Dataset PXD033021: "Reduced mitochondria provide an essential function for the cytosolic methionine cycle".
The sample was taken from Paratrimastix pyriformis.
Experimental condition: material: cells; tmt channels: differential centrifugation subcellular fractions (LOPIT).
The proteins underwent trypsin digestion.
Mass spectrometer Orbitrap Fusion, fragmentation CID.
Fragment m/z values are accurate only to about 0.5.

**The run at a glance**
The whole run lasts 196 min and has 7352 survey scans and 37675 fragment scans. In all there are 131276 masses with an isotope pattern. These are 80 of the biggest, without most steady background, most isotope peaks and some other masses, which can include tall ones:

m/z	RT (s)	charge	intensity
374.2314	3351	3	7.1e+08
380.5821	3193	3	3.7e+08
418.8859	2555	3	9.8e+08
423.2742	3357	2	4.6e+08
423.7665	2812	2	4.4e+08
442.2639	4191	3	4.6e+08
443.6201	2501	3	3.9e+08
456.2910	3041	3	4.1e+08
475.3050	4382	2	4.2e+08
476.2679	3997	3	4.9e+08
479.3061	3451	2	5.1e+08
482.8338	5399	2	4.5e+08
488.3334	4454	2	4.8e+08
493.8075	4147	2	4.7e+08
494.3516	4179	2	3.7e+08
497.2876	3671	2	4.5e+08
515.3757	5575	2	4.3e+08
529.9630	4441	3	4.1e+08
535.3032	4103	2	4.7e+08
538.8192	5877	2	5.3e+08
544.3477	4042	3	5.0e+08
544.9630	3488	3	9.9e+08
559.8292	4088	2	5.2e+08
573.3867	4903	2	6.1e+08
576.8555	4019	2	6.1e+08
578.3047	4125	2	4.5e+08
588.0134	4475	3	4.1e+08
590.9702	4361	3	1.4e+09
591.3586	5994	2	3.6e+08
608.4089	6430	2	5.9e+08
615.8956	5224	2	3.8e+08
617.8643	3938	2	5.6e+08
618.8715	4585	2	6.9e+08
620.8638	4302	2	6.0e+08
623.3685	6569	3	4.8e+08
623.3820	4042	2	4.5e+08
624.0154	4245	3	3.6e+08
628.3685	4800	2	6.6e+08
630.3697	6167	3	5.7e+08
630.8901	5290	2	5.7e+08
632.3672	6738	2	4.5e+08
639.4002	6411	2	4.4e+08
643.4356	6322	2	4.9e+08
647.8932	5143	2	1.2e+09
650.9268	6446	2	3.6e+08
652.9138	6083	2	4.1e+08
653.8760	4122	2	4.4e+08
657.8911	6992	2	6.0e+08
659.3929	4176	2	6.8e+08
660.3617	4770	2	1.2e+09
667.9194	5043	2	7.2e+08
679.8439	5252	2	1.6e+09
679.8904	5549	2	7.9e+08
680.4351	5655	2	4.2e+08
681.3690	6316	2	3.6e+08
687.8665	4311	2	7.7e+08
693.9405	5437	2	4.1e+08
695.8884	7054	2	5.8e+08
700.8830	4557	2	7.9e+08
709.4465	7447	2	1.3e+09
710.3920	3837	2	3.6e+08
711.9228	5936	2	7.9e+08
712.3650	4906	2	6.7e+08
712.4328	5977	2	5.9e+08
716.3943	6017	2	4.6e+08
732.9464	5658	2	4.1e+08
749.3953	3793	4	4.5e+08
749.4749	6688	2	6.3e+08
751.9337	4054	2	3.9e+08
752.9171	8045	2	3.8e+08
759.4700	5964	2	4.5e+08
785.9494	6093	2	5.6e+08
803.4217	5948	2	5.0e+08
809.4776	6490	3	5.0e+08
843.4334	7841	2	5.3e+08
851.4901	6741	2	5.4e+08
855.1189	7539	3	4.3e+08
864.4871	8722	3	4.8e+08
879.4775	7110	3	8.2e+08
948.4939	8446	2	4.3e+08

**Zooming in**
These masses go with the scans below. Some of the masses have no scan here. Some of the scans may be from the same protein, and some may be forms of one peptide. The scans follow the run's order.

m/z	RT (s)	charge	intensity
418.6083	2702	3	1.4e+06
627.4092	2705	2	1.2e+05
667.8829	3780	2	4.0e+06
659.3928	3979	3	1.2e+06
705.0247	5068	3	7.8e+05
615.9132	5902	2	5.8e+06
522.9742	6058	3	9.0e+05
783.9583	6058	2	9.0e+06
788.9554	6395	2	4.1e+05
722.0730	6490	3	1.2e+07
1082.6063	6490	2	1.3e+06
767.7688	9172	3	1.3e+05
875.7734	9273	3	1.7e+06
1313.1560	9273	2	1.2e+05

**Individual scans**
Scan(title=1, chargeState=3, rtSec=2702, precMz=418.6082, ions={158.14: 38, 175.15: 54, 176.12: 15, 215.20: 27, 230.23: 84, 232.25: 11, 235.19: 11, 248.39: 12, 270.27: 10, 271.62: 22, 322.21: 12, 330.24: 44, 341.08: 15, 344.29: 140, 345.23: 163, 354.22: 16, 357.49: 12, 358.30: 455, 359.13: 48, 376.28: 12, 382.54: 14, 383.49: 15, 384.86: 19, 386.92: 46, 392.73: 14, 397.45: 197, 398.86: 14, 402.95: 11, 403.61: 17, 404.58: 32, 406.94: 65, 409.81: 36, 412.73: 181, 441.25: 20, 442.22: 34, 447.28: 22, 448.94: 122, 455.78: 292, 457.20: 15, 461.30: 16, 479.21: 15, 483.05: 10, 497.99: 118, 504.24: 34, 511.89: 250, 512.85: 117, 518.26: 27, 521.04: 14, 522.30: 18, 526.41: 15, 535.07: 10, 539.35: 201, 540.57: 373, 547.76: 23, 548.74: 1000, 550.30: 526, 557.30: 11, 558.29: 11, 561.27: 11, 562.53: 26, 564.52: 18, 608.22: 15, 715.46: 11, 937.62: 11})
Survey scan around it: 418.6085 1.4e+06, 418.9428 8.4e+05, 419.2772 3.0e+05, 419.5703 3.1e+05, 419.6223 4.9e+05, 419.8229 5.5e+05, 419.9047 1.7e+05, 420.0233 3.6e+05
Ions assigned: 175.15 [y1 +R], 345.23 [y3 +IG], 442.22 [y4 +P], 539.35 [y5 +P], 448.94 [y6(2+) +K(tmt)], 406.94 [b3(2+) +(tmt)-QK(tmt)P], 455.78 [b4(2+) +P], 511.89 [b5(2+) +I], 540.57 [b6(2+) +G], 158.14 [y1-17], 215.20 [y2-17], 330.24 [a1], 358.30 [b1 or b2(2+)], 412.73 [prec-18(3+)]
Interpretation: (tmt)-QK(tmt)PPIGR
Posterior probability: 99%
From: PH domain-containing protein (PAPYR_10496, A0ABQ8U5X4)

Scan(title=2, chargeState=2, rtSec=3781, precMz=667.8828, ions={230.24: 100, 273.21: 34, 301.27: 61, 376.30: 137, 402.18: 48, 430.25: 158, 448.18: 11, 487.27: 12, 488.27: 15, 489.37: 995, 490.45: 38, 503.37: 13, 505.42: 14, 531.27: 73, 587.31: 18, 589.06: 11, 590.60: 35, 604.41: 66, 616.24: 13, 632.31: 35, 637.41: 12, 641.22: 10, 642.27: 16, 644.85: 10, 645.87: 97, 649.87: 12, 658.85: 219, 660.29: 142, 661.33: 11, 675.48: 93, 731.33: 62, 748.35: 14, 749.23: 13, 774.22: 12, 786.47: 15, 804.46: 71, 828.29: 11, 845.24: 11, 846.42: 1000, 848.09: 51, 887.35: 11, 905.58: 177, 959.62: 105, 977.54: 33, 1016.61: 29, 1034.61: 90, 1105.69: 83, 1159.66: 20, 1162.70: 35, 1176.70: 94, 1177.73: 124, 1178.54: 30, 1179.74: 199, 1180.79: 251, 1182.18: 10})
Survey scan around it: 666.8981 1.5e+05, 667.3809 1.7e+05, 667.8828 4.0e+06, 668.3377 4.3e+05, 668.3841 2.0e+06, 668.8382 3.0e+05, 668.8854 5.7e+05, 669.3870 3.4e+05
Ions assigned: 376.30 [y1 +K(tmt)], 489.37 [y2 +L], 604.41 [y3 +D], 675.48 [y4 +A], 804.46 [y5 +E], 905.58 [y6 +T], 1034.61 [y7 +E], 301.27 [b1 +(tmt)-A], 430.25 [b2 +E], 531.27 [b3 +T], 660.29 [b4 +E], 731.33 [b5 +A], 846.42 [b6 +D], 959.62 [b7 +L], 1016.61 [y7-18], 273.21 [a1], 402.18 [a2], 632.31 [a4], 658.85 [prec-18(2+)], 490.45 [y2 iso1], 661.33 [b4 iso1]
Interpretation: (tmt)-AETEADLK(tmt)
Posterior probability: 99%
From: Syntaxin 16 (PAPYR_8240, A0ABQ8UCJ2)

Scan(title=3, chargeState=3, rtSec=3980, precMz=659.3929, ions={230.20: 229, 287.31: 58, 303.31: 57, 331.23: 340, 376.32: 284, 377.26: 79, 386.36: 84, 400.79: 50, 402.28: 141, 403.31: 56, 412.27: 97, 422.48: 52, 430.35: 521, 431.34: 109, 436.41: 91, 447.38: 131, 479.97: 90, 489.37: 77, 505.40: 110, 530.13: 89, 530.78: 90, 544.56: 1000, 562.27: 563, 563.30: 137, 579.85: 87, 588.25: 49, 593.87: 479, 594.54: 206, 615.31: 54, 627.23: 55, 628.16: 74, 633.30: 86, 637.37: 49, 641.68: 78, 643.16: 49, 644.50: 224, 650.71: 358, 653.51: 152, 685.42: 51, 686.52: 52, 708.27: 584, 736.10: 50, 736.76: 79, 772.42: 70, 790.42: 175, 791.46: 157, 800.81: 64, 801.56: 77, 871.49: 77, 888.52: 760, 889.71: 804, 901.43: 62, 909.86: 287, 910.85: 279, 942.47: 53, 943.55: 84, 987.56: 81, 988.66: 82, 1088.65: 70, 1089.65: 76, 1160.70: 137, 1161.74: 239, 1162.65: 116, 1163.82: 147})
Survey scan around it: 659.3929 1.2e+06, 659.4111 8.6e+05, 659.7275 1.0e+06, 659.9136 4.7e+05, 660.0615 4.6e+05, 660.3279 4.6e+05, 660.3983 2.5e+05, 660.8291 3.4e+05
Ions assigned: 376.32 [y1 +K(tmt)], 505.40 [y2 +E], 562.27 [y3 +G], 331.23 [y4(2+) +V], 790.42 [y5 +E], 889.71 [y6 +V], 686.52 [b2 +(tmt)-K(tmt)V], 400.79 [b4(2+) +GG], 479.97 [b6(2+) +AS], 544.56 [b7(2+) +E], 593.87 [b8(2+) +V], 708.27 [b10(2+) +EV], 736.76 [b11(2+) +G], 1088.65 [y8-17], 579.85 [y9-18(2+)], 436.41 [b5(2+) or y6-18(2+)], 653.51 [prec-18(3+)], 377.26 [y1 iso1], 563.30 [y3 iso1]
Interpretation: (tmt)-K(tmt)VGGASEVEVGEK(tmt)
Posterior probability: 99%
From: Chaperonin 60 (PAPYR_10635, B0F464)

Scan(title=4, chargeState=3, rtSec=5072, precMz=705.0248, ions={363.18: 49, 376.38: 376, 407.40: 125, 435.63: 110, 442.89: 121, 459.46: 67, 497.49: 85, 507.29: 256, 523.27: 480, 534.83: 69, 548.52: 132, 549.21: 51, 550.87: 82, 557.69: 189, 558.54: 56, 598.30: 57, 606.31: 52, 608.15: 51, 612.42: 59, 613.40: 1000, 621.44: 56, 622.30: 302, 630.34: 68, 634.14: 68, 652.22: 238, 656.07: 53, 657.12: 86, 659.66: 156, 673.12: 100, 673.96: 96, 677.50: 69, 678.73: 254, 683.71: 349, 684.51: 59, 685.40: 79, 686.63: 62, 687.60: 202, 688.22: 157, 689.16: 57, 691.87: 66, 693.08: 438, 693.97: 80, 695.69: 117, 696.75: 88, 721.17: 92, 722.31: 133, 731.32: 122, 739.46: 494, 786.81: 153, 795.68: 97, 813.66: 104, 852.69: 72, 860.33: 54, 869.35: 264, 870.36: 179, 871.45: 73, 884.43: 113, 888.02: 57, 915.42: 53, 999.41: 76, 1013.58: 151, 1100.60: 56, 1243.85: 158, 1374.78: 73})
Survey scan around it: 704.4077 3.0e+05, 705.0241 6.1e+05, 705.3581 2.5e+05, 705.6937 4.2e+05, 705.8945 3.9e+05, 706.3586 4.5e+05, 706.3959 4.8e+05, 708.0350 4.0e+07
Ions assigned: 376.38 [y1 +K(tmt)], 523.27 [y2 +M(ox)], 652.22 [y3 +E], 739.46 [y4 +S], 999.41 [y6 +EM], 1100.60 [y7 +T], 550.87 [y7(2+)], 497.49 [b3 +(tmt)-GPL], 598.30 [b4 +T], 685.40 [b5 +S], 813.66 [b7 +GA], 407.40 [b7(2+)], 884.43 [b8 +A], 442.89 [b8(2+)], 1013.58 [b9 +E], 507.29 [b9(2+)], 557.69 [b10(2+) +T], 1243.85 [b11 +E], 622.30 [b11(2+)], 1374.78 [b12 +M], 688.22 [b12(2+)], 731.32 [b13(2+) +S], 869.35 [b15(2+) +EM(ox)], 606.31 [y8-18(2+)], 677.50 [y10-18(2+)], 613.40 [b11-18(2+)], 786.81 [b14-18(2+)], 722.31 [y4-17 or b13-18(2+)]
Interpretation: (tmt)-GPLTSGAAETEMSEM(ox)K(tmt)
Posterior probability: 99%
From: Syntaxin 16 (PAPYR_8240, A0ABQ8UCJ2)

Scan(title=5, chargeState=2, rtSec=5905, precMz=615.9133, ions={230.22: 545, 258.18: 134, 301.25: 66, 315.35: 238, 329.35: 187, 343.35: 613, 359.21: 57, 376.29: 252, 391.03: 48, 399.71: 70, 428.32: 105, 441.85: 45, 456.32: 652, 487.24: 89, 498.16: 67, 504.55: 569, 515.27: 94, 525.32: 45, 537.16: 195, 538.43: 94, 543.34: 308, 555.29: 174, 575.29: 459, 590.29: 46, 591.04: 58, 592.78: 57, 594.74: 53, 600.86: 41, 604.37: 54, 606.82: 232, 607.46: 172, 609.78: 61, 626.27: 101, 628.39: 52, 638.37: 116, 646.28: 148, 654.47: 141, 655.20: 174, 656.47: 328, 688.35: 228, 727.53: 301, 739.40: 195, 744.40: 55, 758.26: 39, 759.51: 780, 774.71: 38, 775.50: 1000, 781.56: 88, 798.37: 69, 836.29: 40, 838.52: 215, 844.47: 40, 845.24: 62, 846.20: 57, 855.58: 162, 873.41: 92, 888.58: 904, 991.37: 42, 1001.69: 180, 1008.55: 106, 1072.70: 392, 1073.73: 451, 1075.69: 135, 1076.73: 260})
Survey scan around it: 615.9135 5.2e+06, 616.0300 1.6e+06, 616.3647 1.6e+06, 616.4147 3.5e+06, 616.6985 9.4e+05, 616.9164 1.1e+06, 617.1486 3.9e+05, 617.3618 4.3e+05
Ions assigned: 376.29 [y1 +K(tmt)], 504.55 [y2 +Q], 575.29 [y3 +A], 688.35 [y4 +L], 775.50 [y5 +S], 888.58 [y6 +I], 343.35 [b1 +(tmt)-L], 456.32 [b2 +I], 543.34 [b3 +S], 656.47 [b4 +L], 727.53 [b5 +A], 855.58 [b6 +Q], 359.21 [y1-17], 487.24 [y2-17], 525.32 [b3-18], 638.37 [b4-18], 838.52 [b6-17], 315.35 [a1], 428.32 [a2], 515.27 [a3], 628.39 [a4], 606.82 [prec-18(2+)]
Interpretation: (tmt)-LISLAQK(tmt)
Posterior probability: 99%
From: Syntaxin 16 (PAPYR_8240, A0ABQ8UCJ2)

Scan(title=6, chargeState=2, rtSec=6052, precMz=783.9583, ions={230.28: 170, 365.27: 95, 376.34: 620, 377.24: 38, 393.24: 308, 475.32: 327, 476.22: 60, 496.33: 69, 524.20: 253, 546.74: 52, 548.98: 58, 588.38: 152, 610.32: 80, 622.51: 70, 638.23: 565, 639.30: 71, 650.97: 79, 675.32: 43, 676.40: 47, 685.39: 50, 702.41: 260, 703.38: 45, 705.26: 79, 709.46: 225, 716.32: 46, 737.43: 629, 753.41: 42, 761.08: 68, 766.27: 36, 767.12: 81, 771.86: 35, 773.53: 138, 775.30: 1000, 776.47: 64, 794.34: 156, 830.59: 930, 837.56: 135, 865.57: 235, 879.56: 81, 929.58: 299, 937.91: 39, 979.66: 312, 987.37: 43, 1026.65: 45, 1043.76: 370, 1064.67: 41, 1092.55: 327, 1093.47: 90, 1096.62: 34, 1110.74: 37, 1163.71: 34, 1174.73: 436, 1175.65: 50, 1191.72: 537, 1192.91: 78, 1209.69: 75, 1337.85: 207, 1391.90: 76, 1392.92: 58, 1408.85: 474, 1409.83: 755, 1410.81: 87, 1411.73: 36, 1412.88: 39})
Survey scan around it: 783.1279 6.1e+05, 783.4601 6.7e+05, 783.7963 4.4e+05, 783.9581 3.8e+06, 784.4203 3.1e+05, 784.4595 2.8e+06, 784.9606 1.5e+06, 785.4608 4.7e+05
Ions assigned: 376.34 [y1 +K(tmt)], 475.32 [y2 +V], 588.38 [y3 +L], 702.41 [y4 +N], 773.53 [y5 +A], 830.59 [y6 +G], 929.58 [y7 +V], 1043.76 [y8 +N], 1174.73 [y9 +M], 393.24 [b1 +(tmt)-Y], 524.20 [b2 +M], 638.23 [b3 +N], 737.43 [b4 +V], 794.34 [b5 +G], 865.57 [b6 +A], 979.66 [b7 +N], 1092.55 [b8 +L], 1191.72 [b9 +V], 685.39 [y4-17], 1026.65 [y8-17], 365.27 [a1], 496.33 [a2], 610.32 [a3], 709.46 [a4], 837.56 [a6], 1064.67 [a8], 1163.71 [a9], 775.30 [prec-18(2+)], 377.24 [y1 iso1], 476.22 [y2 iso1], 639.30 [b3 iso1], 703.38 [y4 iso1], 1093.47 [b8 iso1], 1175.65 [y9 iso1], 1192.91 [b9 iso1]
Interpretation: (tmt)-YMNVGANLVK(tmt)
Posterior probability: 99%
From: Chaperonin 60 (PAPYR_10635, B0F464)

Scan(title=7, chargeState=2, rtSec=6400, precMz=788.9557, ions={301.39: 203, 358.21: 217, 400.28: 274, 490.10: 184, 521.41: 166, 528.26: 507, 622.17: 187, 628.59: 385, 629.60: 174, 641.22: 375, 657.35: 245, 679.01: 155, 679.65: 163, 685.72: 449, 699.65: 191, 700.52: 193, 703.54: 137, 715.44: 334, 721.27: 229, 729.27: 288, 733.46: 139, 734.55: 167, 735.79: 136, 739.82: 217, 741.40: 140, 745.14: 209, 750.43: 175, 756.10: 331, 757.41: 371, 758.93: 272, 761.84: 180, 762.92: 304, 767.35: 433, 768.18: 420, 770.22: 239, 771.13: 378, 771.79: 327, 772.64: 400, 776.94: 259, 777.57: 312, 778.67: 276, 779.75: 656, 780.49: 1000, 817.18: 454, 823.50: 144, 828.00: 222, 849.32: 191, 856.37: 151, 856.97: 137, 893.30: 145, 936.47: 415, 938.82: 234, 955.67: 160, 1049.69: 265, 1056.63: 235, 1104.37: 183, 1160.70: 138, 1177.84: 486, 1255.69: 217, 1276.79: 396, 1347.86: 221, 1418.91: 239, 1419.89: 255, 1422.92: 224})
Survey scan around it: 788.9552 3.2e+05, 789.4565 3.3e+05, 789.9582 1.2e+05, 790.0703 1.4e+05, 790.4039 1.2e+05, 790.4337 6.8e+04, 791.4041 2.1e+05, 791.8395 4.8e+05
Ions assigned: 521.41 [y4], 622.17 [y5 +T], 721.27 [y6 +V], 849.32 [y7 +Q], 936.47 [y8 +S], 1049.69 [y9 +L], 1177.84 [y10 +Q], 1276.79 [y11 +V], 301.39 [b1 +(tmt)-A], 400.28 [b2 +V], 528.26 [b3 +Q], 641.22 [b4 +L], 856.37 [b6 +SQ], 955.67 [b7 +V], 1056.63 [b8 +T], 1255.69 [b10 +QA], 1160.70 [y10-17], 700.52 [a5], 779.75 [prec-18(2+)]
Interpretation: (tmt)-AVQLSQVTQAFR
Posterior probability: 99%
From: Syntaxin 16 (PAPYR_8240, A0ABQ8UCJ2)

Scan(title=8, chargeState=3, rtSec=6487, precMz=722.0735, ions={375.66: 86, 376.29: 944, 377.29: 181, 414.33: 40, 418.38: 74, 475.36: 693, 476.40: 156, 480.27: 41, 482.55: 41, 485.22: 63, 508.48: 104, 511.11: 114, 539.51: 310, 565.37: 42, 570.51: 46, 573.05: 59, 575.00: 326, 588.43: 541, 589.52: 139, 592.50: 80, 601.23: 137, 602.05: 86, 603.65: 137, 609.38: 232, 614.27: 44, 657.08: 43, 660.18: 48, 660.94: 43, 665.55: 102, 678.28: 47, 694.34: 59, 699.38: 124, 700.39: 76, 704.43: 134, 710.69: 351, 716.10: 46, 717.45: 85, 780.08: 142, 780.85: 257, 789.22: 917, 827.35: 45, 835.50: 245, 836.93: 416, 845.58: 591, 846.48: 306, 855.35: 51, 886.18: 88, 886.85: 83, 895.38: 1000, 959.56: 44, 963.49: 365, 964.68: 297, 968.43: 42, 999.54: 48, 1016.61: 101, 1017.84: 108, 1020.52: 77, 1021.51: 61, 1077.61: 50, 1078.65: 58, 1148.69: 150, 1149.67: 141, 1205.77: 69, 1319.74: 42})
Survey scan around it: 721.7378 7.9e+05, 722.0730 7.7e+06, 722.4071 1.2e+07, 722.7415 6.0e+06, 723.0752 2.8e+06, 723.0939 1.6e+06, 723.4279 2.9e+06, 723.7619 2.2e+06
Ions assigned: 376.29 [y1 +K(tmt)], 475.36 [y2 +V], 588.43 [y3 +L], 717.45 [y4 +E], 845.58 [y5 +Q], 959.56 [y6 +N], 1016.61 [y7 +G], 573.05 [y9(2+) +GA], 601.23 [y10(2+) +G], 665.55 [y11(2+) +Q], 609.38 [b3 +(tmt)-DYT], 835.50 [b5 +IL], 963.49 [b6 +Q], 1020.52 [b7 +G], 1077.61 [b8 +G], 539.51 [b8(2+)], 1148.69 [b9 +A], 575.00 [b9(2+)], 1205.77 [b10 +G], 603.65 [b10(2+)], 1319.74 [b11 +N], 789.22 [b13(2+) +QE], 895.38 [b15(2+) +LV], 570.51 [y3-18], 999.54 [y7-17], 704.43 [b4-18], 780.08 [b13-18(2+)], 886.18 [b15-18(2+)], 377.29 [y1 iso1], 476.40 [y2 iso1], 589.52 [y3 iso1], 846.48 [y5 iso1], 1021.51 [b7 iso1]
Interpretation: (tmt)-DYTILQGGAGNQELVK(tmt)
Posterior probability: 99%
From: Chaperonin 60 (PAPYR_10635, B0F464)

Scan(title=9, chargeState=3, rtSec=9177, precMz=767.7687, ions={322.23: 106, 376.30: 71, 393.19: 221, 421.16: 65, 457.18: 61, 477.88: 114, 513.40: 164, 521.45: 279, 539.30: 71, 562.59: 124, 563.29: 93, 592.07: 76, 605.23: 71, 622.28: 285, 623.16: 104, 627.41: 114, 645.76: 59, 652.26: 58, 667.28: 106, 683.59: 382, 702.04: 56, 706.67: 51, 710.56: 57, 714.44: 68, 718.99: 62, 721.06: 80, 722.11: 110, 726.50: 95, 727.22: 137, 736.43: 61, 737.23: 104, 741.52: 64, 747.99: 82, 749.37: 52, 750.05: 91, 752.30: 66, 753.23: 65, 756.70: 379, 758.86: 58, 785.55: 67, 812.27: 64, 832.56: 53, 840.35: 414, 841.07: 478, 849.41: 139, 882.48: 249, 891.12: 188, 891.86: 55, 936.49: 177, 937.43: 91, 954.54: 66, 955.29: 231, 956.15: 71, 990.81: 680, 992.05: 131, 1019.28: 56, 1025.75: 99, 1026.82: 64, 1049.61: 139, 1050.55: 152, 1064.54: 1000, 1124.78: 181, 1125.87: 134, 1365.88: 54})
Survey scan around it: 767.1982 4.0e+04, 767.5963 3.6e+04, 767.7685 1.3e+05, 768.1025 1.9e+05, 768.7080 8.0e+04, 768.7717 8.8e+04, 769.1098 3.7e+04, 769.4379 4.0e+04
Relative to scan 7, the neutral mass is about 724.39 Da heavier. Shared peaks include scan 7's y5, y7, y8 and y9. Shifted by that mass: that scan's b2 to 1124.78 (b8 here), b4 to 1365.88 (b10 here).
Ions assigned: 322.23 [y2 +FR], 393.19 [y3 +A], 622.28 [y5 +TQ], 849.41 [y7 +QV], 936.49 [y8 +S], 1049.61 [y9 +L], 457.18 [b2 +(tmt)-NL], 954.54 [b6], 477.88 [b6(2+)], 513.40 [b7(2+) +A], 1124.78 [b8 +V], 1365.88 [b10 +QL], 683.59 [b10(2+)], 727.22 [b11(2+) +S], 840.35 [b13(2+) +QV], 891.12 [b14(2+) +T], 955.29 [b15(2+) +Q], 990.81 [b16(2+) +A], 1064.54 [b17(2+) +F], 605.23 [y5-17], 722.11 [y13-18(2+)], 882.48 [b14-18(2+) or b14-17(2+)], 623.16 [y5 iso1], 937.43 [y8 iso1], 1125.87 [b8 iso1]
Interpretation: (tmt)-NLQQQLAVQLSQVTQAFR
Posterior probability: 99%
From: Syntaxin 16 (PAPYR_8240, A0ABQ8UCJ2)

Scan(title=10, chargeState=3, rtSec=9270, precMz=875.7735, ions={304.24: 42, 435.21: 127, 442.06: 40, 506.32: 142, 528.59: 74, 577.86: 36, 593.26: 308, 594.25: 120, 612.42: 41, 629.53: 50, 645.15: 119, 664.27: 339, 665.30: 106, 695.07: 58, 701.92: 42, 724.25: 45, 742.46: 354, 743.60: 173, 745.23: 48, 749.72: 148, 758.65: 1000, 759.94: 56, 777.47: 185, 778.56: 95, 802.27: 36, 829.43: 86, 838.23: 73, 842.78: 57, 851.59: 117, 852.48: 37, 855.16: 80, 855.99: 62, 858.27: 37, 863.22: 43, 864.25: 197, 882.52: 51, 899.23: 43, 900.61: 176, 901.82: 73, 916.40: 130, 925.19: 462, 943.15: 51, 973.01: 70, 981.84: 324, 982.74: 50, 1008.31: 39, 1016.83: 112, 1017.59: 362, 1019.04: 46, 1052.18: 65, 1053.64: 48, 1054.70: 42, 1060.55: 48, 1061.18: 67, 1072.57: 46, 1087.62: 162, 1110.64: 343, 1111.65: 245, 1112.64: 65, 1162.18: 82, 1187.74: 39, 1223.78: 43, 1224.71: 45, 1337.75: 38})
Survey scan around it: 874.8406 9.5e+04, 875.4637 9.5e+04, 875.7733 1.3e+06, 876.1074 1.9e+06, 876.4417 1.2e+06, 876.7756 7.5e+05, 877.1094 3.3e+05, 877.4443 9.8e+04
Ions assigned: 304.24 [y2 +ER], 435.21 [y3 +M], 506.32 [y4 +A], 593.26 [y5 +S], 664.27 [y6 +A], 1053.64 [y9 +EFI], 1110.64 [y10 +G], 1223.78 [y11 +I], 1337.75 [y12 +N], 629.53 [b4], 742.46 [b5 +I], 829.43 [b6 +S], 900.61 [b7 +A], 1072.57 [b9 +N(deam)G], 1187.74 [b10 +D], 645.15 [b11(2+) +T], 701.92 [b12(2+) +N], 758.65 [b13(2+) +I], 851.59 [b15(2+) +GE], 925.19 [b16(2+) +F], 981.84 [b17(2+) +I], 1016.83 [b18(2+) +A], 1060.55 [b19(2+) +S], 882.52 [b7-18], 749.72 [b13-18(2+)], 777.47 [y7 or y14(2+)], 916.40 [b16-18(2+) or b16-17(2+)], 594.25 [y5 iso1], 665.30 [y6 iso1], 743.60 [b5 iso1], 1111.65 [y10 iso1]
Interpretation: (tmt)-QVATISAN(deam)GDTNIGEFIASAMER
Posterior probability: 95%
From: Chaperonin 60 (PAPYR_10635, B0F464)

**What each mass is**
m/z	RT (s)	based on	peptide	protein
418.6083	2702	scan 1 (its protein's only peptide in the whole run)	(tmt)-QK(tmt)PPIGR	PH domain-containing protein (A0ABQ8U5X4) (rests on one peptide)
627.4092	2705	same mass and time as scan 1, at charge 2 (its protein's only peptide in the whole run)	(tmt)-QK(tmt)PPIGR	PH domain-containing protein (A0ABQ8U5X4) (rests on one peptide)
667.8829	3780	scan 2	(tmt)-AETEADLK(tmt)	Syntaxin 16 (A0ABQ8UCJ2)
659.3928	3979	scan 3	(tmt)-K(tmt)VGGASEVEVGEK(tmt)	Chaperonin 60 (B0F464)
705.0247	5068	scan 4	(tmt)-GPLTSGAAETEMSEM(ox)K(tmt)	Syntaxin 16 (A0ABQ8UCJ2)
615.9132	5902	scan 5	(tmt)-LISLAQK(tmt)	Syntaxin 16 (A0ABQ8UCJ2)
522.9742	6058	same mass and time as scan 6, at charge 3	(tmt)-YMNVGANLVK(tmt)	Chaperonin 60 (B0F464)
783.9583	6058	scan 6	(tmt)-YMNVGANLVK(tmt)	Chaperonin 60 (B0F464)
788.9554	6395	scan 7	(tmt)-AVQLSQVTQAFR	Syntaxin 16 (A0ABQ8UCJ2)
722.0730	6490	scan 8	(tmt)-DYTILQGGAGNQELVK(tmt)	Chaperonin 60 (B0F464)
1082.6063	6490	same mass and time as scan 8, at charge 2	(tmt)-DYTILQGGAGNQELVK(tmt)	Chaperonin 60 (B0F464)
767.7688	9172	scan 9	(tmt)-NLQQQLAVQLSQVTQAFR	Syntaxin 16 (A0ABQ8UCJ2)
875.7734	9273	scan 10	(tmt)-QVATISAN(deam)GDTNIGEFIASAMER	Chaperonin 60 (B0F464)
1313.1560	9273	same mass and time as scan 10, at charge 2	(tmt)-QVATISAN(deam)GDTNIGEFIASAMER	Chaperonin 60 (B0F464)

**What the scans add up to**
- Scans 2, 4, 5, 7 and 9: 5 peptides of Syntaxin 16 (PAPYR_8240, A0ABQ8UCJ2). These scans cover residues 206-213, 314-329, 404-410 and 430-447 of its 611 residues.
- Scans 3, 6, 8 and 10: 4 peptides of Chaperonin 60 (PAPYR_10635, B0F464). These scans cover residues 81-90, 161-183, 344-359 and 397-409 of its 561 residues.